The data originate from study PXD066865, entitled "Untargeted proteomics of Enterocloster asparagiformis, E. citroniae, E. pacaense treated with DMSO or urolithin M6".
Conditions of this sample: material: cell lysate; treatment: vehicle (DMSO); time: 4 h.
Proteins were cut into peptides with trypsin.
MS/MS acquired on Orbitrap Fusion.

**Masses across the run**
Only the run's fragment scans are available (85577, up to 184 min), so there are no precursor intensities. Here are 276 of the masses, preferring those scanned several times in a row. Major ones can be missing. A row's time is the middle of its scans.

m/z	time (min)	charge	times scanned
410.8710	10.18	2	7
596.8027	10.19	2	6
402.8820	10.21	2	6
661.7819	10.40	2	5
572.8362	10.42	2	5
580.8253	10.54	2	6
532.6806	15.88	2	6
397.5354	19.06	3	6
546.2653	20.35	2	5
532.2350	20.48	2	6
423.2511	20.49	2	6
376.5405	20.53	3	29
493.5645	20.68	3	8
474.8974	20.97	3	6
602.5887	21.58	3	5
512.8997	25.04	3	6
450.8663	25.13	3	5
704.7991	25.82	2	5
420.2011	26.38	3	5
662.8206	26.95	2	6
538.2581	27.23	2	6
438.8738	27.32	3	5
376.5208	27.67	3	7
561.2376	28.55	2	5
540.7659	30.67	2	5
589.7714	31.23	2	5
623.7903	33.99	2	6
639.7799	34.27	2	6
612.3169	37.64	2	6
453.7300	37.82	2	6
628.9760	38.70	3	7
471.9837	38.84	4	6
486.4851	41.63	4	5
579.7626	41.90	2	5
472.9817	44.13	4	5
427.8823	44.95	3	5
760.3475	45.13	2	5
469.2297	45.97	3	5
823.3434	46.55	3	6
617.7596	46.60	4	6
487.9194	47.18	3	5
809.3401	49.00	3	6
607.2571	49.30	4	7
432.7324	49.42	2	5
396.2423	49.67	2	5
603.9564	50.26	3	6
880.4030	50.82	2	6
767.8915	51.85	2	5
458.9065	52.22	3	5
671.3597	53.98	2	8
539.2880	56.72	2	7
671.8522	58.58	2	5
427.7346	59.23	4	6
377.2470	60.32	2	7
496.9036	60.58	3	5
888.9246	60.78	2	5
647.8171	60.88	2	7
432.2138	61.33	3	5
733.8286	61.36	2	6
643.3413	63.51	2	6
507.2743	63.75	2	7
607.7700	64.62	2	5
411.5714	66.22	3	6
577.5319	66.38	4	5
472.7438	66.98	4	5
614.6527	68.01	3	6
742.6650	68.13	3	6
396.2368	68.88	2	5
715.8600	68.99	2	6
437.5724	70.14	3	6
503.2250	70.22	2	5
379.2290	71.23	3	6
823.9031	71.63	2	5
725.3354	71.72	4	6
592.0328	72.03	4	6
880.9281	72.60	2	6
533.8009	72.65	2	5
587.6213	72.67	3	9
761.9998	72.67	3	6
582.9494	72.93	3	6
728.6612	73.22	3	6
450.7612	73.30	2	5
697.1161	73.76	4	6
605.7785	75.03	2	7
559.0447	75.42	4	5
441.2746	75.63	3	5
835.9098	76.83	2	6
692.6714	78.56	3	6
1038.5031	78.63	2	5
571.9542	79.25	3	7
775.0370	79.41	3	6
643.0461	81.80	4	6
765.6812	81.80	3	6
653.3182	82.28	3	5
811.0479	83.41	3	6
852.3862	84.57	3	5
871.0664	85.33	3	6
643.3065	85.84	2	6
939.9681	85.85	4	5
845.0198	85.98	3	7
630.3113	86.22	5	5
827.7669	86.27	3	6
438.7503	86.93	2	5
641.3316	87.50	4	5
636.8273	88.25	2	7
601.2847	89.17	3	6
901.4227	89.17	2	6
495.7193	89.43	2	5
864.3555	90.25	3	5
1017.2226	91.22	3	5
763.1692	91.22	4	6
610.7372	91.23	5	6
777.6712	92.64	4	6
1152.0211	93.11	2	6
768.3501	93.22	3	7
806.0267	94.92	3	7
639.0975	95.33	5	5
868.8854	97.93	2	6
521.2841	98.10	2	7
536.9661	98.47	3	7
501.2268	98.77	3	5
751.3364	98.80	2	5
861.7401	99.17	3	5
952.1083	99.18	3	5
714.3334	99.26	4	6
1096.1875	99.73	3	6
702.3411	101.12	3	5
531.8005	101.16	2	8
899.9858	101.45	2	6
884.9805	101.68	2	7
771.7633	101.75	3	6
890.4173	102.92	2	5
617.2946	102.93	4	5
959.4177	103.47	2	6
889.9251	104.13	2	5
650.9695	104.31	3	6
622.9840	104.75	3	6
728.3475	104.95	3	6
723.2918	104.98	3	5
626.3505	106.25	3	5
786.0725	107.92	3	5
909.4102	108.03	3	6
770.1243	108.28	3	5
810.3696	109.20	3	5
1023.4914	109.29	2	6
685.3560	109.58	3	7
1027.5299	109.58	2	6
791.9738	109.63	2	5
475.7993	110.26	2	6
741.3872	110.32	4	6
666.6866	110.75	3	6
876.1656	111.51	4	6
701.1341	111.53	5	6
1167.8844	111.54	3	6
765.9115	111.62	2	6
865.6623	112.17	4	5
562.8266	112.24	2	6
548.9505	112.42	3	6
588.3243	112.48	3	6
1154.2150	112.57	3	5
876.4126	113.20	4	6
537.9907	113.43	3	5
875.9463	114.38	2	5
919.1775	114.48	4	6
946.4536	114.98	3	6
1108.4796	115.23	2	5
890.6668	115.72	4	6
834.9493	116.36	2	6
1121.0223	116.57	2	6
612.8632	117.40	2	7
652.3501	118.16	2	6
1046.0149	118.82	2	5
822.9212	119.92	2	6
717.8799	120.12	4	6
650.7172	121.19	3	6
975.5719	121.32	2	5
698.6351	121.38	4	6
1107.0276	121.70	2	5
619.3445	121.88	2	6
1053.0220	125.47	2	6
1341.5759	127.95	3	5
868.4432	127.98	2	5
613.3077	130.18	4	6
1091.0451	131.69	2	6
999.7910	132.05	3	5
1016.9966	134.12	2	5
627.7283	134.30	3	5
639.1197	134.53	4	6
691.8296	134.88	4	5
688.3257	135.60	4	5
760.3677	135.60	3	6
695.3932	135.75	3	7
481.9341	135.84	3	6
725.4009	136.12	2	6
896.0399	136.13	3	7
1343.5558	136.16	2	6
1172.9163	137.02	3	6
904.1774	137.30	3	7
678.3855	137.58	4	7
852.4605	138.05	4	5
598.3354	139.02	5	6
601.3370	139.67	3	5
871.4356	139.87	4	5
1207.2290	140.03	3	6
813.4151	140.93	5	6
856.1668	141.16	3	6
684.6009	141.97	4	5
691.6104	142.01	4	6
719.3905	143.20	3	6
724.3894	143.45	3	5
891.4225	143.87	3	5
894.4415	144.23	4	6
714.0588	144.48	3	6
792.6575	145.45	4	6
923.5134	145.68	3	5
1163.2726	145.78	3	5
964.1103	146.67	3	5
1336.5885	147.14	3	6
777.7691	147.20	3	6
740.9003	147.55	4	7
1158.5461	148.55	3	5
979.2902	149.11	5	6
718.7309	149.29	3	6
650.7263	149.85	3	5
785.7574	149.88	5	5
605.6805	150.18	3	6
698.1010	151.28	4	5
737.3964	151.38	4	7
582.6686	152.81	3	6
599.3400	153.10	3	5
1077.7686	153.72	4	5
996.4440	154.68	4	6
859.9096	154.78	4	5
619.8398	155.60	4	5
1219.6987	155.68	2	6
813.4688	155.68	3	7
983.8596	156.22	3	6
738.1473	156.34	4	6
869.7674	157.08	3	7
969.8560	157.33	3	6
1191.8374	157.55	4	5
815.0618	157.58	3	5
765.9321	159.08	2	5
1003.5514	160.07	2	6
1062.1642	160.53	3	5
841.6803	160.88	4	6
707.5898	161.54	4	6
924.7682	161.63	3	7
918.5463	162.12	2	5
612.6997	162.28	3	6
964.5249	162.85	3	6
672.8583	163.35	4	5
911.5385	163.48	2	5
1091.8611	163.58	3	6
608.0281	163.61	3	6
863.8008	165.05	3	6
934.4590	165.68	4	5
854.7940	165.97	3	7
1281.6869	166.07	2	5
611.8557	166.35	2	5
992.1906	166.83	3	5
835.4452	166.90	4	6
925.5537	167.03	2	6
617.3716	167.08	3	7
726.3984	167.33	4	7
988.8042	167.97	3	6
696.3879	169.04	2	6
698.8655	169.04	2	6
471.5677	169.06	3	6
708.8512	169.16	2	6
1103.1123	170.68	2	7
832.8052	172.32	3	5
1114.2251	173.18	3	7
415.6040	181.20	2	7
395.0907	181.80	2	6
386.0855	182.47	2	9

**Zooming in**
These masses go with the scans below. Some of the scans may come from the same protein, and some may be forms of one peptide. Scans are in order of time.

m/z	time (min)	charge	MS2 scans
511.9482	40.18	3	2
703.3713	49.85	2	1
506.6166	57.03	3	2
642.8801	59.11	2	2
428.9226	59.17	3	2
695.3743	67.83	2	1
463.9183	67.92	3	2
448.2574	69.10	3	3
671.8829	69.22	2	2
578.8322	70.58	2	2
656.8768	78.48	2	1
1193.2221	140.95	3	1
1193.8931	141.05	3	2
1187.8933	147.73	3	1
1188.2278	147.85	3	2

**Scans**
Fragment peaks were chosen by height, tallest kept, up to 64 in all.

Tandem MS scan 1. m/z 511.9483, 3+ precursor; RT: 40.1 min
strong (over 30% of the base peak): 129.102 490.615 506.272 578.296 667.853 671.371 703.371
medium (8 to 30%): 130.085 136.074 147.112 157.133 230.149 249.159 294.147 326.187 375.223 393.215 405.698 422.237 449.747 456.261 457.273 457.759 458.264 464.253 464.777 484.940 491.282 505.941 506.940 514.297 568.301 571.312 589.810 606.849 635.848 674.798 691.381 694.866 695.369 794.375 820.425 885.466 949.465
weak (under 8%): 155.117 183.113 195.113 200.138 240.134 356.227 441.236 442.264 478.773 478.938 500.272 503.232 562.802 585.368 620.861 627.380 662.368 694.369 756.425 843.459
Leading candidate: KAGVTKEEINAVM[Oxidation]K
Estimated confidence: secure, 99%
Other contenders: none found
Protein: Glyceraldehyde 3-phosphate dehydrogenase domain protein (CLOSTASPAR_02116, C0CYN9, [Clostridium] asparagiforme)
Ion assignments: y1-H2O (129.102) | y1-NH3 (130.085) | y1 (147.112) | b2-NH3 (183.113) | b2 (200.138) | y2-CH4SO (230.149) | b3-NH3 (240.134) | y2 (294.147) | b4 (356.227) | y3 (393.215) | b8^2+ (422.237) | b5 (457.273) | y4 (464.253) | b9^2+ (478.773) | precursor-CH4SO^3+ (490.615) | int. KEEI (500.272) | precursor-H2O^3+ (505.941) | precursor-NH3^3+ (506.272) | y5-CH4SO (514.297) | b11-NH3^2+ (562.802) | b11^2+ (571.312) | y5 (578.296) | b6 (585.368) | y10^2+ (589.810) | y6-CH4SO (627.380) | y12-CH4SO^2+ (635.848) | y12^2+ (667.853) | y13-CH4SO^2+ (671.371) | y6 (691.381) | b13^2+ (694.369) | y13-NH3^2+ (694.866) | y13-NH3^2+ isotope (695.369) | y13^2+ (703.371) | y7-CH4SO (756.425) | y7 (820.425) | b8 (843.459) | y8-CH4SO (885.466) | y8 (949.465)

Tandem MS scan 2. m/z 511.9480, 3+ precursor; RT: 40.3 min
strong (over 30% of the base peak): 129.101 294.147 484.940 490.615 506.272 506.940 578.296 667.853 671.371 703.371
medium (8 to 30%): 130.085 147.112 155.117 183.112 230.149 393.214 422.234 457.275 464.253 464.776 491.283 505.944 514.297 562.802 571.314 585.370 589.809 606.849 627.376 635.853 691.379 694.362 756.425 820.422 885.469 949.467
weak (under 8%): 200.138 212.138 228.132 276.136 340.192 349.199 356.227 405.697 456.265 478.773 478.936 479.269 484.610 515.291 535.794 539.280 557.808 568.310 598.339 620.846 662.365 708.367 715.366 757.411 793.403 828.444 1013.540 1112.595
The same precursor as scan 1 and at about the same time. The peaks in common include scan 1's y4, y5, y6, y7, y8, y10^2+, y12^2+ and y13^2+.
Leading candidate: KAGVTKEEINAVM[Oxidation]K
Estimated confidence: secure, 99%
Other contenders: none found
Protein: Glyceraldehyde 3-phosphate dehydrogenase domain protein (CLOSTASPAR_02116, C0CYN9, [Clostridium] asparagiforme)
Ion assignments: y1-H2O (129.101) | y1-NH3 (130.085) | y1 (147.112) | b2-NH3 (183.112) | b2 (200.138) | int. IN (228.132) | y2-CH4SO (230.149) | y2-H2O (276.136) | y2 (294.147) | b7-NH3^2+ (349.199) | b4 (356.227) | y3 (393.214) | b8^2+ (422.234) | b5 (457.275) | y4 (464.253) | b9^2+ (478.773) | precursor-CH4SO^3+ (490.615) | precursor-H2O^3+ (505.944) | precursor-NH3^3+ (506.272) | y5-CH4SO (514.297) | b10^2+ (535.794) | y9^2+ (539.280) | y10-CH4SO^2+ (557.808) | b11-NH3^2+ (562.802) | b11^2+ (571.314) | y5 (578.296) | b6 (585.370) | y10^2+ (589.809) | b12^2+ (620.846) | y6-CH4SO (627.376) | y12-CH4SO^2+ (635.853) | y12^2+ (667.853) | y13-CH4SO^2+ (671.371) | y6 (691.379) | b13^2+ (694.362) | y13^2+ (703.371) | y7-CH4SO (756.425) | y7 (820.422) | y8-CH4SO (885.469) | y8 (949.467)

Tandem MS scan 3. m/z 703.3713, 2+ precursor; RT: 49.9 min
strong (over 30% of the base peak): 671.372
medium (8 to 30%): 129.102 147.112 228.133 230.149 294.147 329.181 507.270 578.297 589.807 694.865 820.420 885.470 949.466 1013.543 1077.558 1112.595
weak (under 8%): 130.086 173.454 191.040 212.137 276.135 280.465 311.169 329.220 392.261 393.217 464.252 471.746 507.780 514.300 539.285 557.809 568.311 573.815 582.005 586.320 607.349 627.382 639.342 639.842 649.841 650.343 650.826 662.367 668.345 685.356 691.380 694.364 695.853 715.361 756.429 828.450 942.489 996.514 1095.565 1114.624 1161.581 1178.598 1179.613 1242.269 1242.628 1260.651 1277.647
Compared with scan 2, this peptide measures about 128.09 Da lighter. Shared peaks include scan 2's y3, y4, y5, y6, y7, y8, y9^2+ and y10^2+. Shifted by that mass, divided by the ion's charge: scan 2's b4 to 228.133 (b3 here), b5 to 329.181 (b4 here), b10^2+ to 471.746 (b9^2+ here), b11^2+ to 507.270 (b10^2+ here).
Leading candidate: AGVTKEEINAVM[Oxidation]K
Estimated confidence: secure, 99%
Other contenders: none found
Protein: Glyceraldehyde 3-phosphate dehydrogenase domain protein (CLOSTASPAR_02116, C0CYN9, [Clostridium] asparagiforme)
Ion assignments: y1-H2O (129.102) | y1-NH3 (130.086) | y1 (147.112) | b3 (228.133) | y2-CH4SO (230.149) | y2-H2O (276.135) | y2 (294.147) | b4-H2O (311.169) | b4 (329.181) | y3-CH4SO (329.220) | y3 (393.217) | y4 (464.252) | b9^2+ (471.746) | b10^2+ (507.270) | y5-CH4SO (514.300) | y9^2+ (539.285) | y10-CH4SO^2+ (557.809) | b6-H2O (568.311) | y5 (578.297) | b6 (586.320) | y10^2+ (589.807) | y6-CH4SO (627.382) | y11^2+ (639.342) | y11^2+ isotope (639.842) | precursor-CH4SO^2+ (671.372) | y6 (691.380) | precursor-H2O^2+ (694.364) | precursor-NH3^2+ (694.865) | b7 (715.361) | y7-CH4SO (756.429) | y7 (820.420) | b8 (828.450) | y8-CH4SO (885.470) | b9 (942.489) | y8 (949.466) | y9 (1077.558) | b11-NH3 (1095.565) | b11 (1112.595) | y10-NH3 (1161.581) | y10 (1178.598) | y11-NH3 (1260.651)

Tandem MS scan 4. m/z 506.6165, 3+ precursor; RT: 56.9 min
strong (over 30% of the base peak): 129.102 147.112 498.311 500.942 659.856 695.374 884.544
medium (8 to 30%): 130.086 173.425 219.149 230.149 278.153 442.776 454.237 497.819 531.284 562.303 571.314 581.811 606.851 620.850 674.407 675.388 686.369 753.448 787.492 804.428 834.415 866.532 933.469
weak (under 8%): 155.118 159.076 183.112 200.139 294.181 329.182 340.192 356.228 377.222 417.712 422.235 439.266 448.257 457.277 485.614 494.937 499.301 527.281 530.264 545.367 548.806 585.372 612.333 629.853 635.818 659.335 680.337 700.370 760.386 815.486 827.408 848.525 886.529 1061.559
Against scan 2, this peptide measures about 15.99 Da lighter. Shared peaks include that scan's b2, b4, b5, b6, b8^2+, b11^2+, b12^2+ and y1. Moved by the same mass, divided by the ion's charge: scan 2's b13^2+ to 686.369, y2 to 278.153, y3 to 377.222, y4 to 448.257, y5 to 562.303.
Leading candidate: KAGVTKEEINAVMK
Estimated confidence: secure, 99%
Other contenders: none found
Protein: Glyceraldehyde 3-phosphate dehydrogenase domain protein (CLOSTASPAR_02116, C0CYN9, [Clostridium] asparagiforme)
Ion assignments: y1-H2O (129.102) | y1-NH3 (130.086) | y1 (147.112) | b2-NH3 (183.112) | b2 (200.139) | int. TK (230.149) | y2 (278.153) | int. AGVT (329.182) | b4 (356.228) | y3 (377.222) | b8^2+ (422.235) | b5-H2O (439.266) | y4 (448.257) | b5 (457.277) | precursor-NH3^3+ (500.942) | b10-NH3^2+ (527.281) | y9^2+ (531.284) | y5 (562.303) | b11^2+ (571.314) | y10^2+ (581.811) | b6 (585.372) | b12-NH3^2+ (612.333) | b12^2+ (620.850) | y12^2+ (659.856) | y6 (675.388) | b13^2+ (686.369) | y13^2+ (695.374) | y7 (804.428) | y8 (933.469) | y9 (1061.559)

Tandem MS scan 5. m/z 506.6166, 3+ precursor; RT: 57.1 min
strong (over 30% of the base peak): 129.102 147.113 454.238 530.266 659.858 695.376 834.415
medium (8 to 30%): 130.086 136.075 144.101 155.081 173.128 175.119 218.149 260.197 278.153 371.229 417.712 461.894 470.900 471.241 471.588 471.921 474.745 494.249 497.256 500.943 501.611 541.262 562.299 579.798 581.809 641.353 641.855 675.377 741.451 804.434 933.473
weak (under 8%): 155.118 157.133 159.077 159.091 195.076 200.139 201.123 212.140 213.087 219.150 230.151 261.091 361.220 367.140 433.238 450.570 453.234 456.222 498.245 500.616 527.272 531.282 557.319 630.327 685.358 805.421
The same precursor as scan 4 and at about the same time. Shared peaks include that scan's y5, y6, y7, y8, y9^2+, y10^2+, y12^2+ and y13^2+.
Leading candidate: KAGVTKEEINAVMK
Estimated confidence: secure, 99%
Other contenders: none found
Protein: Glyceraldehyde 3-phosphate dehydrogenase domain protein (CLOSTASPAR_02116, C0CYN9, [Clostridium] asparagiforme)
Ion assignments: y1-H2O (129.102) | y1-NH3 (130.086) | y1 (147.113) | b2 (200.139) | y2 (278.153) | precursor-H2O^3+ (500.616) | precursor-NH3^3+ (500.943) | b10-NH3^2+ (527.272) | y9^2+ (531.282) | y5 (562.299) | y10^2+ (581.809) | y12^2+ (659.858) | y6 (675.377) | y13^2+ (695.376) | y7 (804.434) | y8 (933.473)

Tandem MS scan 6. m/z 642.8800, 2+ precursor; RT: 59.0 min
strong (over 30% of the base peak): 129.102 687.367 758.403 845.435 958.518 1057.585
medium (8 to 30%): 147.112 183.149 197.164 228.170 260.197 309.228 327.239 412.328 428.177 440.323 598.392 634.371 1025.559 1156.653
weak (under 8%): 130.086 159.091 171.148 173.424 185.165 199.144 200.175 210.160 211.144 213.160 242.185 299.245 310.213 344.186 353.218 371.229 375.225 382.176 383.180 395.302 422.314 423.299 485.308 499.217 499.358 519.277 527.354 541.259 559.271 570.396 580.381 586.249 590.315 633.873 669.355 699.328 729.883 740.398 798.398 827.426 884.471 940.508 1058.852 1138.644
Leading candidate: KVVISAPAGSDLK
Estimated confidence: secure, 99%
Other contenders: none found
Protein: Glyceraldehyde 3-phosphate dehydrogenase domain protein (CLOSTASPAR_02116, C0CYN9, [Clostridium] asparagiforme)
Ion assignments: y1-H2O (129.102) | y1-NH3 (130.086) | y1 (147.112) | int. VV-CO (171.148) | int. VI-CO (185.165) | int. VV (199.144) | a2 (200.175) | b2-H2O (210.160) | b2-NH3 (211.144) | int. VI (213.160) | b2 (228.170) | y2-H2O (242.185) | y2 (260.197) | a3 (299.245) | b3-H2O (309.228) | b3-NH3 (310.213) | b3 (327.239) | y7^2+ (344.186) | int. VISA (371.229) | y3 (375.225) | a4 (412.328) | b4-H2O (422.314) | b4-NH3 (423.299) | int. PAGSD (428.177) | b4 (440.323) | a5 (499.358) | y5 (519.277) | b5 (527.354) | int. PAGSDL (541.259) | a6 (570.396) | b6-H2O (580.381) | y6 (590.315) | b6 (598.392) | precursor-H2O^2+ (633.873) | precursor-NH3^2+ (634.371) | y7-H2O (669.355) | y7 (687.367) | y8-H2O (740.398) | y8 (758.403) | y9-H2O (827.426) | y9 (845.435) | y10-H2O (940.508) | y10 (958.518) | b11 (1025.559) | y11 (1057.585) | b12 (1138.644) | y12 (1156.653)

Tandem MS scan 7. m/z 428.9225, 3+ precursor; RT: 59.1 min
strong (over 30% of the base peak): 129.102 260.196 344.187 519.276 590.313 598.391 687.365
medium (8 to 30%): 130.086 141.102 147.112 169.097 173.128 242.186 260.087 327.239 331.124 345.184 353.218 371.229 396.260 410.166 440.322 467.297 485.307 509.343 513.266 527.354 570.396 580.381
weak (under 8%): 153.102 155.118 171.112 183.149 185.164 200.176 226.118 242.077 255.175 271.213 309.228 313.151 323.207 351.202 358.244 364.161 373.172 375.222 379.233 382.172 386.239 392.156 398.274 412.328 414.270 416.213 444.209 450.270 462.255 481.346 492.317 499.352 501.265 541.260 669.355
Same neutral mass as scan 6, at another charge and at about the same time. Recurring here: scan 6's b6, y1, y2, y3, y5, y6, y7 and y7^2+.
Leading candidate: KVVISAPAGSDLK
Estimated confidence: secure, 99%
Other contenders: none found
Protein: Glyceraldehyde 3-phosphate dehydrogenase domain protein (CLOSTASPAR_02116, C0CYN9, [Clostridium] asparagiforme)
Ion assignments: y1-H2O (129.102) | y1-NH3 (130.086) | int. AP-CO (141.102) | y1 (147.112) | b3-H2O^2+ (155.118) | int. AP (169.097) | a2 (200.176) | int. PAG (226.118) | int. GSD-H2O (242.077) | y2-H2O (242.186) | b5-H2O^2+ (255.175) | int. GSD (260.087) | y2 (260.196) | b3-H2O (309.228) | int. PAGS (313.151) | b3 (327.239) | int. AGSD (331.124) | y7^2+ (344.187) | int. VISA (371.229) | int. GSDL (373.172) | y3 (375.222) | a4 (412.328) | b4 (440.322) | y4 (462.255) | y5-H2O (501.265) | b5-H2O (509.343) | y5 (519.276) | b5 (527.354) | int. PAGSDL (541.260) | a6 (570.396) | b6-H2O (580.381) | y6 (590.313) | b6 (598.391) | y7-H2O (669.355) | y7 (687.365)

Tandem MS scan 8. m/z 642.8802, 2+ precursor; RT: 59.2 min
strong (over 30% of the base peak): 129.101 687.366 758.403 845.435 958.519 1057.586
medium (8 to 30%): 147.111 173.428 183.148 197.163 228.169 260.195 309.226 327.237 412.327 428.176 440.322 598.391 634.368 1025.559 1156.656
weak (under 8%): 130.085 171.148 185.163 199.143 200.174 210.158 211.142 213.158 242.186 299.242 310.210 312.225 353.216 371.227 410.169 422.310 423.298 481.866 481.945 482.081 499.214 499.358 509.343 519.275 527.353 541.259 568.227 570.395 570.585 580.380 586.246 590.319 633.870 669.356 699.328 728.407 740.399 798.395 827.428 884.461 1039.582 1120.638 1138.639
The same neutral mass as scan 7, in a different charge state and at about the same time. Recurring here: that scan's b4, b5, b6, y1, y2, y5, y6 and y7.
Leading candidate: KVVISAPAGSDLK
Estimated confidence: secure, 99%
Other contenders: none found
Protein: Glyceraldehyde 3-phosphate dehydrogenase domain protein (CLOSTASPAR_02116, C0CYN9, [Clostridium] asparagiforme)
Ion assignments: y1-H2O (129.101) | y1-NH3 (130.085) | y1 (147.111) | int. VV-CO (171.148) | int. VI-CO (185.163) | int. VV (199.143) | a2 (200.174) | b2-H2O (210.158) | b2-NH3 (211.142) | int. VI (213.158) | b2 (228.169) | y2-H2O (242.186) | y2 (260.195) | a3 (299.242) | b3-H2O (309.226) | b3-NH3 (310.210) | int. VVI (312.225) | b3 (327.237) | int. VISA (371.227) | a4 (412.327) | b4-H2O (422.310) | b4-NH3 (423.298) | int. PAGSD (428.176) | b4 (440.322) | a5 (499.358) | b5-H2O (509.343) | y5 (519.275) | b5 (527.353) | int. PAGSDL (541.259) | a6 (570.395) | b6-H2O (580.380) | y6 (590.319) | b6 (598.391) | precursor-H2O^2+ (633.870) | precursor-NH3^2+ (634.368) | y7-H2O (669.356) | y7 (687.366) | y8-H2O (740.399) | y8 (758.403) | y9-H2O (827.428) | y9 (845.435) | y10 (958.519) | b11 (1025.559) | y11-H2O (1039.582) | y11 (1057.586) | b12-H2O (1120.638) | b12 (1138.639) | y12 (1156.656)

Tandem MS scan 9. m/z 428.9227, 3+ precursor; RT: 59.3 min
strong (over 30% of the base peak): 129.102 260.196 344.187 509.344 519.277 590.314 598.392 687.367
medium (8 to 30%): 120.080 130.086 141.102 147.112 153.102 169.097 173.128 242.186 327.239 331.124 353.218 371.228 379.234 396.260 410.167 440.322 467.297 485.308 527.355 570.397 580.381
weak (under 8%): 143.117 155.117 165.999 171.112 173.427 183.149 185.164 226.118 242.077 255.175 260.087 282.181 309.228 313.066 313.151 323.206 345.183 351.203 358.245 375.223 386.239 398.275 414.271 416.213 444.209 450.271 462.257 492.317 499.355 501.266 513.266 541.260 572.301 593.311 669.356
Same neutral mass as scan 8, in a different charge state and at about the same time. Shared peaks include that scan's b4, b5, b6, y1, y2, y5, y6 and y7.
Leading candidate: KVVISAPAGSDLK
Estimated confidence: secure, 99%
Other contenders: none found
Protein: Glyceraldehyde 3-phosphate dehydrogenase domain protein (CLOSTASPAR_02116, C0CYN9, [Clostridium] asparagiforme)
Ion assignments: y1-H2O (129.102) | y1-NH3 (130.086) | int. AP-CO (141.102) | y1 (147.112) | b3-H2O^2+ (155.117) | int. AP (169.097) | int. PAG (226.118) | int. GSD-H2O (242.077) | y2-H2O (242.186) | b5-H2O^2+ (255.175) | int. GSD (260.087) | y2 (260.196) | b3-H2O (309.228) | int. PAGS (313.151) | b3 (327.239) | int. AGSD (331.124) | y7^2+ (344.187) | int. VISA (371.228) | y3 (375.223) | b4 (440.322) | y4 (462.257) | y5-H2O (501.266) | b5-H2O (509.344) | y5 (519.277) | b5 (527.355) | int. PAGSDL (541.260) | a6 (570.397) | y6-H2O (572.301) | b6-H2O (580.381) | y6 (590.314) | b6 (598.392) | y7-H2O (669.356) | y7 (687.367)

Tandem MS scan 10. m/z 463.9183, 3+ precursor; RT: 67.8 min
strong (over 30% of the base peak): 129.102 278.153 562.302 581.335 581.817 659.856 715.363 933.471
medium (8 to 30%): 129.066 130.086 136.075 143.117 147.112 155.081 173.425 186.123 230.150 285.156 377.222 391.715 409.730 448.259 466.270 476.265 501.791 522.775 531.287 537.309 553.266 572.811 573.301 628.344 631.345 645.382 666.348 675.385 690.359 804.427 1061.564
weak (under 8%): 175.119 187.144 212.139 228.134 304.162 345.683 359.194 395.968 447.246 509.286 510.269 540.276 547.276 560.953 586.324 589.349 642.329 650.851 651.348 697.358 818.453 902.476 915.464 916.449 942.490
Relative to scan 3, this peptide measures about 15.99 Da lighter. Recurring here: that scan's b3, b6, b7, b9 and y1. Shifted by that mass: that scan's y2 to 278.153, y3 to 377.222, y4 to 448.259, y5 to 562.302, y6 to 675.385.
Leading candidate: AGVTKEEINAVMK
Estimated confidence: secure, 99%
Other contenders: none found
Protein: Glyceraldehyde 3-phosphate dehydrogenase domain protein (CLOSTASPAR_02116, C0CYN9, [Clostridium] asparagiforme)
Ion assignments: b2 (129.066) | y1-H2O (129.102) | y1-NH3 (130.086) | y1 (147.112) | int. TK-H2O (212.139) | b3 (228.134) | int. TK (230.150) | y2 (278.153) | int. NAV (285.156) | int. TKE (359.194) | y3 (377.222) | y4 (448.259) | y9-NH3^2+ (522.775) | y9^2+ (531.287) | y5 (562.302) | y10-H2O^2+ (572.811) | y10-NH3^2+ (573.301) | y10^2+ (581.817) | b6 (586.324) | y11^2+ (631.345) | y12-H2O^2+ (650.851) | y12-NH3^2+ (651.348) | y12^2+ (659.856) | y6 (675.385) | b7-H2O (697.358) | b7 (715.363) | y7 (804.427) | y8-H2O (915.464) | y8-NH3 (916.449) | y8 (933.471) | b9 (942.490) | y9 (1061.564)

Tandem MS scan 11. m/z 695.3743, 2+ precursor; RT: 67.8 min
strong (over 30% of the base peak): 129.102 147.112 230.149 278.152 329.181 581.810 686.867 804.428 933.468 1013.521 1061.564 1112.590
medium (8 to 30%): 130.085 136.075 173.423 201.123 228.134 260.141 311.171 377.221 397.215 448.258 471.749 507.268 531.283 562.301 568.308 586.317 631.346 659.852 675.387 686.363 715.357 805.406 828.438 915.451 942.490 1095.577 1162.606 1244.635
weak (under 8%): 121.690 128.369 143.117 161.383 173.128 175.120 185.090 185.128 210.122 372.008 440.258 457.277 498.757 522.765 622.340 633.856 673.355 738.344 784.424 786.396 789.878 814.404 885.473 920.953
The same neutral mass as scan 10, in a different charge state and at about the same time. The peaks in common include scan 10's y6, y7, y8, y9, y9^2+, y10^2+, y11^2+ and y12^2+.
Leading candidate: AGVTKEEINAVMK
Estimated confidence: secure, 99%
Other contenders: none found
Protein: Glyceraldehyde 3-phosphate dehydrogenase domain protein (CLOSTASPAR_02116, C0CYN9, [Clostridium] asparagiforme)
Ion assignments: y1-H2O (129.102) | y1-NH3 (130.085) | y1 (147.112) | int. VT-CO (173.128) | int. VT (201.123) | b3-H2O (210.122) | b3 (228.134) | int. TK (230.149) | y2-H2O (260.141) | y2 (278.152) | b4-H2O (311.171) | b4 (329.181) | y3 (377.221) | y4 (448.258) | b5 (457.277) | b9^2+ (471.749) | b10-NH3^2+ (498.757) | b10^2+ (507.268) | y9-NH3^2+ (522.765) | y9^2+ (531.283) | y5 (562.301) | b6-H2O (568.308) | y10^2+ (581.810) | b6 (586.317) | y11-H2O^2+ (622.340) | y11^2+ (631.346) | y12^2+ (659.852) | y6 (675.387) | precursor-H2O^2+ (686.363) | precursor-NH3^2+ (686.867) | b7 (715.357) | y7 (804.428) | b8 (828.438) | y8-H2O (915.451) | y8 (933.468) | b9 (942.490) | b10 (1013.521) | y9 (1061.564) | b11-NH3 (1095.577) | b11 (1112.590) | y10 (1162.606) | y11-NH3 (1244.635)

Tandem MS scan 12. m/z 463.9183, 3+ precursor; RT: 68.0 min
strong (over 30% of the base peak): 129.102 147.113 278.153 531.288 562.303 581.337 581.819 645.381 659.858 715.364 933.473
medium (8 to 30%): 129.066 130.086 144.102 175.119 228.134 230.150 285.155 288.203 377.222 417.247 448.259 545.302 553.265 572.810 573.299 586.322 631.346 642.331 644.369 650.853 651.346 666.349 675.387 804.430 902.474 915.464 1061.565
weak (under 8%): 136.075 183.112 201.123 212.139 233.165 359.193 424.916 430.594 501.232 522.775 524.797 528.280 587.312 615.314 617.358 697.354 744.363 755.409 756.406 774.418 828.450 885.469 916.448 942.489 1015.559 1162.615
The same precursor as scan 10 and at about the same time. The peaks in common include that scan's y5, y6, y7, y8, y9, y9^2+, y11^2+ and y12^2+.
Leading candidate: AGVTKEEINAVMK
Estimated confidence: secure, 99%
Other contenders: none found
Protein: Glyceraldehyde 3-phosphate dehydrogenase domain protein (CLOSTASPAR_02116, C0CYN9, [Clostridium] asparagiforme)
Ion assignments: b2 (129.066) | y1-H2O (129.102) | y1-NH3 (130.086) | y1 (147.113) | int. VT-H2O (183.112) | int. VT (201.123) | int. TK-H2O (212.139) | b3 (228.134) | int. TK (230.150) | y2 (278.153) | int. NAV (285.155) | int. TKE (359.193) | y3 (377.222) | y4 (448.259) | y9-NH3^2+ (522.775) | y9^2+ (531.288) | y5 (562.303) | y10-H2O^2+ (572.810) | y10-NH3^2+ (573.299) | b6 (586.322) | y11^2+ (631.346) | y12-H2O^2+ (650.853) | y12-NH3^2+ (651.346) | y12^2+ (659.858) | y6 (675.387) | b7-H2O (697.354) | b7 (715.364) | y7 (804.430) | b8 (828.450) | y8-H2O (915.464) | y8-NH3 (916.448) | y8 (933.473) | b9 (942.489) | y9 (1061.565) | y10 (1162.615)

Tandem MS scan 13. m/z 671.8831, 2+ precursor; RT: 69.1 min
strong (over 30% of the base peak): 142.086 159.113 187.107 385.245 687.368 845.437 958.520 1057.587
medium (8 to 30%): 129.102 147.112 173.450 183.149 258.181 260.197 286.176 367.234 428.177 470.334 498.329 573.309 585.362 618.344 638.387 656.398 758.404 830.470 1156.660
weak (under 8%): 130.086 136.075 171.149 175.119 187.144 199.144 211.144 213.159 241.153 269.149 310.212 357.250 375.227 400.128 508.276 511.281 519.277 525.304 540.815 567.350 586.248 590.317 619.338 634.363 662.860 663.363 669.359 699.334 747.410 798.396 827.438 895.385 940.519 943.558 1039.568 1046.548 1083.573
Compared with scan 9, this peptide measures about 58.01 Da heavier. The peaks in common include that scan's y1, y2, y3, y5, y6 and y7. Shifted by that mass: that scan's b3 to 385.245, b4 to 498.329, b5 to 585.362, b6 to 656.398.
Leading candidate: K[Carboxymethyl]VVISAPAGSDLK
Estimated confidence: favoured, 75%
Other contenders: none found
Protein: Glyceraldehyde 3-phosphate dehydrogenase domain protein (CLOSTASPAR_02116, C0CYN9, [Clostridium] asparagiforme), if the peptide is right
Ion assignments: y1-H2O (129.102) | y1-NH3 (130.086) | y1 (147.112) | a1 (159.113) | int. VV-CO (171.149) | int. VV (199.144) | int. VI (213.159) | a2 (258.181) | y2 (260.197) | b2-NH3 (269.149) | b2 (286.176) | a3 (357.250) | b3-H2O (367.234) | y3 (375.227) | b3 (385.245) | int. PAGSD (428.177) | a4 (470.334) | b4 (498.329) | y5 (519.277) | b5-H2O (567.350) | b5 (585.362) | y6 (590.317) | b6-H2O (638.387) | b6 (656.398) | precursor-NH3^2+ (663.363) | y7-H2O (669.359) | y7 (687.368) | y8 (758.404) | y9 (845.437) | y10-H2O (940.519) | y10 (958.520) | y11 (1057.587) | b11 (1083.573) | y12 (1156.660)

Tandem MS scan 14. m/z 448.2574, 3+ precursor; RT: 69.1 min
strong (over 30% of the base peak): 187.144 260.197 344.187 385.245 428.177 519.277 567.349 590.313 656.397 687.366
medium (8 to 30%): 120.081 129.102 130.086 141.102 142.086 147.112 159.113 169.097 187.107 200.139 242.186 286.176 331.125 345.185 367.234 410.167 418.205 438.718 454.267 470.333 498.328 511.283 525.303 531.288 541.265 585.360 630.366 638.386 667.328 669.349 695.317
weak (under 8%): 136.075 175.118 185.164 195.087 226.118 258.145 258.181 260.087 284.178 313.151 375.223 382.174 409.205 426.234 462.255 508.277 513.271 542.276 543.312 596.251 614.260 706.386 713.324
Against scan 9, the neutral mass is about 58.00 Da heavier. Recurring here: scan 9's y1, y2, y3, y4, y5, y6, y7 and y7^2+. Shifted by that mass: scan 9's b3 to 385.245, b4 to 498.328, b5 to 585.360, b6 to 656.397.
Leading candidate: K[Carboxymethyl]VVISAPAGSDLK
Estimated confidence: favoured, 75%
Other contenders: none found
Protein: Glyceraldehyde 3-phosphate dehydrogenase domain protein (CLOSTASPAR_02116, C0CYN9, [Clostridium] asparagiforme), if the peptide is right
Ion assignments: y1-H2O (129.102) | y1-NH3 (130.086) | int. AP-CO (141.102) | y1 (147.112) | a1 (159.113) | int. AP (169.097) | int. PAG (226.118) | y2-H2O (242.186) | a2 (258.181) | int. GSD (260.087) | y2 (260.197) | b5-H2O^2+ (284.178) | b2 (286.176) | int. PAGS (313.151) | int. AGSD (331.125) | y7^2+ (344.187) | b3-H2O (367.234) | y3 (375.223) | b3 (385.245) | int. PAGSD (428.177) | y4 (462.255) | a4 (470.333) | b4 (498.328) | y5 (519.277) | int. PAGSDL (541.265) | b5-H2O (567.349) | b5 (585.360) | y6 (590.313) | b6-H2O (638.386) | b6 (656.397) | y7 (687.366)

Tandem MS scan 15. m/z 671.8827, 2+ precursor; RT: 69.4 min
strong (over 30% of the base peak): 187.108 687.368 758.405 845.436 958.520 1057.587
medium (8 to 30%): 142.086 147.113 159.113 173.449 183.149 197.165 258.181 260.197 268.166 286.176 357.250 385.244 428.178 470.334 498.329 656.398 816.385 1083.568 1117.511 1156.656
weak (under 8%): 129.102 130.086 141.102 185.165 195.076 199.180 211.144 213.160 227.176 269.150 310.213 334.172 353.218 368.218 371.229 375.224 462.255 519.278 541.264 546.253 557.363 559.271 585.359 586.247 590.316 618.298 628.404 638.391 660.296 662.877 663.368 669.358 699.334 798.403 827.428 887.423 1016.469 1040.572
Against scan 9, the neutral mass is about 58.00 Da heavier. Shared peaks include scan 9's y1, y2, y3, y4, y5, y6 and y7. Moved by the same mass: that scan's b3 to 385.244, b4 to 498.329, b5 to 585.359, b6 to 656.398.
Leading candidate: K[Carboxymethyl]VVISAPAGSDLK
Estimated confidence: favoured, 75%
Other contenders: none found
Protein: Glyceraldehyde 3-phosphate dehydrogenase domain protein (CLOSTASPAR_02116, C0CYN9, [Clostridium] asparagiforme), if the peptide is right
Ion assignments: y1-H2O (129.102) | y1-NH3 (130.086) | y1 (147.113) | a1 (159.113) | int. VI-CO (185.165) | int. VI (213.160) | a2 (258.181) | y2 (260.197) | b2-H2O (268.166) | b2-NH3 (269.150) | b2 (286.176) | a3 (357.250) | b3-NH3 (368.218) | int. VISA (371.229) | y3 (375.224) | b3 (385.244) | int. PAGSD (428.178) | y4 (462.255) | a4 (470.334) | b4 (498.329) | y5 (519.278) | int. PAGSDL (541.264) | a5 (557.363) | b5 (585.359) | y6 (590.316) | a6 (628.404) | b6-H2O (638.391) | b6 (656.398) | precursor-H2O^2+ (662.877) | precursor-NH3^2+ (663.368) | y7-H2O (669.358) | y7 (687.368) | y8 (758.405) | y9-H2O (827.428) | y9 (845.436) | y10 (958.520) | y11-NH3 (1040.572) | y11 (1057.587) | b11 (1083.568) | y12 (1156.656)

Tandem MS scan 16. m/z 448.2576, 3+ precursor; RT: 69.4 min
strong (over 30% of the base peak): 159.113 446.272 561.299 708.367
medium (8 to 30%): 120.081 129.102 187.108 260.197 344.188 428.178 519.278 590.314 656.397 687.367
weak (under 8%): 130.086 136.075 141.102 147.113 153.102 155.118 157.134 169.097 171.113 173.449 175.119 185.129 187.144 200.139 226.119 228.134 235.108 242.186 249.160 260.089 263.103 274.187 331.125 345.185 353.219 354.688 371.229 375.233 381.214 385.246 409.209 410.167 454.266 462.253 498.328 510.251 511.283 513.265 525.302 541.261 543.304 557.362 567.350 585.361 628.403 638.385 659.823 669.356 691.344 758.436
Against scan 9, the neutral mass is about 58.00 Da heavier. Recurring here: scan 9's y1, y2, y4, y5, y6, y7 and y7^2+. Shifted by that mass: that scan's b3 to 385.246, b4 to 498.328, b5 to 585.361, b6 to 656.397.
Leading candidate: K[Carboxymethyl]VVISAPAGSDLK
Estimated confidence: favoured, 75%
Other contenders: none found
Protein: Glyceraldehyde 3-phosphate dehydrogenase domain protein (CLOSTASPAR_02116, C0CYN9, [Clostridium] asparagiforme), if the peptide is right
Ion assignments: y1-H2O (129.102) | y1-NH3 (130.086) | int. AP-CO (141.102) | y1 (147.113) | a1 (159.113) | int. AP (169.097) | int. PAG (226.119) | y2-H2O (242.186) | int. GSD (260.089) | y2 (260.197) | int. AGSD (331.125) | y7^2+ (344.188) | int. VISA (371.229) | b3 (385.246) | int. PAGSD (428.178) | y4 (462.253) | b4 (498.328) | y5 (519.278) | int. PAGSDL (541.261) | a5 (557.362) | b5-H2O (567.350) | b5 (585.361) | y6 (590.314) | a6 (628.403) | b6-H2O (638.385) | b6 (656.397) | y7-H2O (669.356) | y7 (687.367)

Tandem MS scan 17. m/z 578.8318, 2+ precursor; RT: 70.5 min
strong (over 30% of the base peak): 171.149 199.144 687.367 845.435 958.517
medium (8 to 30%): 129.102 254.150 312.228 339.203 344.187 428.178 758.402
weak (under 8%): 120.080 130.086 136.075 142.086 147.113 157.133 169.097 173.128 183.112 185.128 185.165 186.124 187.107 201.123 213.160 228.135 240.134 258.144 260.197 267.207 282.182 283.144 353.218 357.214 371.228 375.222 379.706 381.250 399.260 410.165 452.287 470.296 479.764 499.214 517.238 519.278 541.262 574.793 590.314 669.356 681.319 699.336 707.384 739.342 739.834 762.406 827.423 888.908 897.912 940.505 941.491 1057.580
Against scan 6, this peptide measures about 128.10 Da lighter. The peaks in common include that scan's y5, y6, y7, y7^2+, y8, y9, y10 and y11. Moved by the same mass: scan 6's b3 to 199.144 (b2 here), b4 to 312.228 (b3 here), b5 to 399.260 (b4 here), b6 to 470.296 (b5 here).
Leading candidate: VVISAPAGSDLK
Estimated confidence: secure, 99%
Other contenders: none found
Protein: Glyceraldehyde 3-phosphate dehydrogenase domain protein (CLOSTASPAR_02116, C0CYN9, [Clostridium] asparagiforme)
Ion assignments: y1-H2O (129.102) | y1-NH3 (130.086) | y1 (147.113) | int. AP (169.097) | a2 (171.149) | int. IS-CO (173.128) | int. IS-H2O (183.112) | int. VI-CO (185.165) | b2 (199.144) | int. IS (201.123) | int. VI (213.160) | int. APA (240.134) | y2 (260.197) | b3 (312.228) | y7^2+ (344.187) | y3-H2O (357.214) | int. VISA (371.228) | y3 (375.222) | y8^2+ (379.706) | b4-H2O (381.250) | b4 (399.260) | int. PAGSD (428.178) | b5-H2O (452.287) | b5 (470.296) | y10^2+ (479.764) | y5 (519.278) | int. PAGSDL (541.262) | y6 (590.314) | y7-H2O (669.356) | y7 (687.367) | y8 (758.402) | y9-H2O (827.423) | y9 (845.435) | y10-H2O (940.505) | y10-NH3 (941.491) | y10 (958.517) | y11 (1057.580)

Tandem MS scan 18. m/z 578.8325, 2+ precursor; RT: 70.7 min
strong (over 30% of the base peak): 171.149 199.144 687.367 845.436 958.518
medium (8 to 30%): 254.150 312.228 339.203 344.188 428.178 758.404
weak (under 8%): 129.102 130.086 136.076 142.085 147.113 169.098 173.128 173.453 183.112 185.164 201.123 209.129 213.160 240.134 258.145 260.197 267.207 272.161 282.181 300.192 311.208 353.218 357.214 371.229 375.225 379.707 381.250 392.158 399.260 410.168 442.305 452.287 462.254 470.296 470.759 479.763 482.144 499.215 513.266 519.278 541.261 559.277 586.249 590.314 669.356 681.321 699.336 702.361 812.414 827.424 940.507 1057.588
The same precursor as scan 17 and at about the same time. Shared peaks include that scan's y7, y7^2+, y8, y8^2+, y9, y10, y10^2+ and y11.
Leading candidate: VVISAPAGSDLK
Estimated confidence: secure, 99%
Other contenders: none found
Protein: Glyceraldehyde 3-phosphate dehydrogenase domain protein (CLOSTASPAR_02116, C0CYN9, [Clostridium] asparagiforme)
Ion assignments: y1-H2O (129.102) | y1-NH3 (130.086) | y1 (147.113) | int. AP (169.098) | a2 (171.149) | int. IS-CO (173.128) | int. IS-H2O (183.112) | int. VI-CO (185.164) | b2 (199.144) | int. IS (201.123) | int. VI (213.160) | int. APA (240.134) | int. ISA-H2O (254.150) | y2 (260.197) | int. ISA (272.161) | int. VIS-H2O (282.181) | int. VIS (300.192) | b3 (312.228) | y7^2+ (344.188) | y3-H2O (357.214) | int. VISA (371.229) | y3 (375.225) | y8^2+ (379.707) | b4-H2O (381.250) | b4 (399.260) | int. PAGSD (428.178) | a5 (442.305) | b5-H2O (452.287) | y4 (462.254) | b5 (470.296) | y10-H2O^2+ (470.759) | y10^2+ (479.763) | y5 (519.278) | int. PAGSDL (541.261) | y6 (590.314) | y7-H2O (669.356) | y7 (687.367) | y8 (758.404) | y9-H2O (827.424) | y9 (845.436) | y10-H2O (940.507) | y10 (958.518) | y11 (1057.588)

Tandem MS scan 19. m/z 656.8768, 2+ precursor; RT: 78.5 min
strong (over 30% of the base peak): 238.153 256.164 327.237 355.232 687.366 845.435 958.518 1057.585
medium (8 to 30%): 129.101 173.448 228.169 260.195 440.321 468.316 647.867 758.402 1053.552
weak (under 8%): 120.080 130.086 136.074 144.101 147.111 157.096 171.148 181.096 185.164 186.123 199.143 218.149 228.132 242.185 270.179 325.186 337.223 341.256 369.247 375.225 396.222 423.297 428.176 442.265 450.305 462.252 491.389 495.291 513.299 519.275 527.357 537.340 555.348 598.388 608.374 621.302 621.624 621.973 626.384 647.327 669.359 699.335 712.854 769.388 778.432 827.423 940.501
Against scan 9, the neutral mass is about 27.99 Da heavier. Shared peaks include scan 9's y1, y2, y3, y4, y5 and y7. Moved by the same mass: that scan's b3 to 355.232, b4 to 468.316, b5 to 555.348, b6 to 626.384.
Leading candidate: [Formyl]-KVVISAPAGSDLK
Estimated confidence: uncertain, 50%
Other contenders: K[Formyl]VVISAPAGSDLK (uncertain, 40%)
Same sequence; the site is what is uncertain.
Protein: Glyceraldehyde 3-phosphate dehydrogenase domain protein (CLOSTASPAR_02116, C0CYN9, [Clostridium] asparagiforme)
Ion assignments for the first candidate: a1 (129.101) | y1-NH3 (130.086) | y1 (147.111) | b1 (157.096) | int. VV-CO (171.148) | int. VV (199.143) | a2 (228.169) | b2-H2O (238.153) | y2-H2O (242.185) | b2 (256.164) | y2 (260.195) | a3 (327.237) | b3-H2O (337.223) | b3 (355.232) | y3 (375.225) | int. PAGSD (428.176) | a4 (440.321) | b4-H2O (450.305) | y4 (462.252) | b4 (468.316) | y5 (519.275) | b5-H2O (537.340) | b5 (555.348) | a6 (598.388) | b6-H2O (608.374) | b6 (626.384) | precursor-H2O^2+ (647.867) | y7-H2O (669.359) | y7 (687.366) | y8 (758.402) | y9-H2O (827.423) | y9 (845.435) | y10-H2O (940.501) | y10 (958.518) | b11 (1053.552) | y11 (1057.585)

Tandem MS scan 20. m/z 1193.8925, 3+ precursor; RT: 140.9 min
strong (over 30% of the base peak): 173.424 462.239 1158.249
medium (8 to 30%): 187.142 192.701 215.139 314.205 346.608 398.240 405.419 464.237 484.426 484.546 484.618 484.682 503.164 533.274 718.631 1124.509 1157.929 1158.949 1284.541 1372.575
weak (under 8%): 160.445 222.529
Leading candidate: TIVYSVNENTLTAEDTIISAASC[+58.0055]TTNC[+58.0055]LAPM[+15.9949]AK at M+2
Estimated confidence: uncertain, 60%
Other contenders: none found
Protein: Glyceraldehyde 3-phosphate dehydrogenase domain protein (CLOSTASPAR_02116, C0CYN9, [Clostridium] asparagiforme), if the peptide is right
Ion assignments: a2 (187.142) | b2 (215.139) | b3 (314.205) | y4-CH4SO (398.240) | y4 (462.239) | y5 (533.274) | y11 (1284.541)

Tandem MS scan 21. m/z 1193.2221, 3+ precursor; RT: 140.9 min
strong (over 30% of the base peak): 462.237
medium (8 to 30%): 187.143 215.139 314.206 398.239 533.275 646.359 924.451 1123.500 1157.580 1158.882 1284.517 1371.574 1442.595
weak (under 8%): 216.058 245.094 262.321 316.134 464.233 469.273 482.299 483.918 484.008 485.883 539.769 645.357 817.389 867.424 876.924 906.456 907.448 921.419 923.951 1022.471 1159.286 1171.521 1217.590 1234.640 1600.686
Leading candidate: TIVYSVNENTLTAEDTIISAASC[+58.0055]TTNC[+58.0055]LAPM[+15.9949]AK
Estimated confidence: probable, 90%
Other contenders: none found
Protein: Glyceraldehyde 3-phosphate dehydrogenase domain protein (CLOSTASPAR_02116, C0CYN9, [Clostridium] asparagiforme)
Ion assignments: a2 (187.143) | b2 (215.139) | int. PM[+15.9949] (245.094) | b3 (314.206) | int. APM[+15.9949] (316.134) | y4-CH4SO (398.239) | y4 (462.237) | y5-CH4SO (469.273) | y5 (533.275) | b6-H2O (645.357) | y6 (646.359) | b8 (906.456) | y8 (921.419) | y9 (1022.471) | y10 (1123.500) | b11-NH3 (1217.590) | b11 (1234.640) | y11 (1284.517) | y12 (1371.574) | y13 (1442.595) | y15 (1600.686)

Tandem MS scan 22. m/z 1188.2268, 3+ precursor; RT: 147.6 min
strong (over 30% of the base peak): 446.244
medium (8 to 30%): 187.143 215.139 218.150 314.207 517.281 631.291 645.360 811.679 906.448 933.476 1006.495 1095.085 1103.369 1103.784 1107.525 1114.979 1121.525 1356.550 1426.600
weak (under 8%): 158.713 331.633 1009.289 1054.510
Leading candidate: TIVYSVNENTLTAEDTIISAASC[+58.0055]TTNC[+58.0055]LAPMAK at M+1
Estimated confidence: probable, 90%
Other contenders: none found
Protein: Glyceraldehyde 3-phosphate dehydrogenase domain protein (CLOSTASPAR_02116, C0CYN9, [Clostridium] asparagiforme)
Ion assignments: a2 (187.143) | b2 (215.139) | y2 (218.150) | b3 (314.207) | y4 (446.244) | y5 (517.281) | b6-H2O (645.360) | b8 (906.448) | y10 (1107.525) | y13 (1426.600)

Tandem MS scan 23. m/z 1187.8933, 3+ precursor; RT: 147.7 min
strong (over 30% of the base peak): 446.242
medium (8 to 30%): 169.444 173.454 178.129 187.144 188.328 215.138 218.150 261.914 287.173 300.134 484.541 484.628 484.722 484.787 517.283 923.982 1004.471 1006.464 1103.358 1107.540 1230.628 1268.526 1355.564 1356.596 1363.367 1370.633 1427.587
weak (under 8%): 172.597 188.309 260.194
Relative to scan 21, the neutral mass is about 15.99 Da lighter. Recurring here: that scan's b2. Moved by the same mass: scan 21's y4 to 446.242, y5 to 517.283, y9 to 1006.464, y11 to 1268.526, y12 to 1355.564.
Leading candidate: TIVYSVNENTLTAEDTIISAASC[+58.0055]TTNC[+58.0055]LAPMAK
Estimated confidence: uncertain, 60%
Other contenders: none found
Protein: Glyceraldehyde 3-phosphate dehydrogenase domain protein (CLOSTASPAR_02116, C0CYN9, [Clostridium] asparagiforme), if the peptide is right
Ion assignments: a2 (187.144) | b2 (215.138) | y2 (218.150) | y4 (446.242) | y5 (517.283) | y9 (1006.464) | y11 (1268.526) | y12 (1355.564)

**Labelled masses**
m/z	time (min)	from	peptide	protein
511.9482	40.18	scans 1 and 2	KAGVTKEEINAVM[Oxidation]K	Glyceraldehyde 3-phosphate dehydrogenase domain protein (C0CYN9)
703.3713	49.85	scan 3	AGVTKEEINAVM[Oxidation]K	Glyceraldehyde 3-phosphate dehydrogenase domain protein (C0CYN9)
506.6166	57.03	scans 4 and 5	KAGVTKEEINAVMK	Glyceraldehyde 3-phosphate dehydrogenase domain protein (C0CYN9)
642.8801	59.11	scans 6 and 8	KVVISAPAGSDLK	Glyceraldehyde 3-phosphate dehydrogenase domain protein (C0CYN9)
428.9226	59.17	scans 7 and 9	KVVISAPAGSDLK	Glyceraldehyde 3-phosphate dehydrogenase domain protein (C0CYN9)
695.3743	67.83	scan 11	AGVTKEEINAVMK	Glyceraldehyde 3-phosphate dehydrogenase domain protein (C0CYN9)
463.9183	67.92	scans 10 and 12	AGVTKEEINAVMK	Glyceraldehyde 3-phosphate dehydrogenase domain protein (C0CYN9)
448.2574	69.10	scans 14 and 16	K[Carboxymethyl]VVISAPAGSDLK (uncertain)	Glyceraldehyde 3-phosphate dehydrogenase domain protein (C0CYN9), if the peptide is right
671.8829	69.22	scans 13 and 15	K[Carboxymethyl]VVISAPAGSDLK (uncertain)	Glyceraldehyde 3-phosphate dehydrogenase domain protein (C0CYN9), if the peptide is right
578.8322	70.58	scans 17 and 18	VVISAPAGSDLK	Glyceraldehyde 3-phosphate dehydrogenase domain protein (C0CYN9)
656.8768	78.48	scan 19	[Formyl]-KVVISAPAGSDLK (site uncertain)	Glyceraldehyde 3-phosphate dehydrogenase domain protein (C0CYN9)
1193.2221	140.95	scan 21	TIVYSVNENTLTAEDTIISAASC[+58.0055]TTNC[+58.0055]LAPM[+15.9949]AK	Glyceraldehyde 3-phosphate dehydrogenase domain protein (C0CYN9)
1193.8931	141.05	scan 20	TIVYSVNENTLTAEDTIISAASC[+58.0055]TTNC[+58.0055]LAPM[+15.9949]AK at M+2 (uncertain)	Glyceraldehyde 3-phosphate dehydrogenase domain protein (C0CYN9), if the peptide is right
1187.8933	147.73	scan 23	TIVYSVNENTLTAEDTIISAASC[+58.0055]TTNC[+58.0055]LAPMAK (uncertain)	Glyceraldehyde 3-phosphate dehydrogenase domain protein (C0CYN9), if the peptide is right
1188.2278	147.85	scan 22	TIVYSVNENTLTAEDTIISAASC[+58.0055]TTNC[+58.0055]LAPMAK at M+1	Glyceraldehyde 3-phosphate dehydrogenase domain protein (C0CYN9)

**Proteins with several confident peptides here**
- Scans 1, 2, 3, 4, 5, 6, 7, 8, 9, 10, 11, 12, 17, 18, 19, 21 and 22: 5 peptides of Glyceraldehyde 3-phosphate dehydrogenase domain protein (CLOSTASPAR_02116, C0CYN9, [Clostridium] asparagiforme). These scans cover residues 41-86 and 176-189 of its 261 residues. Scans 13, 14, 15, 16, 20 and 23 may belong here too.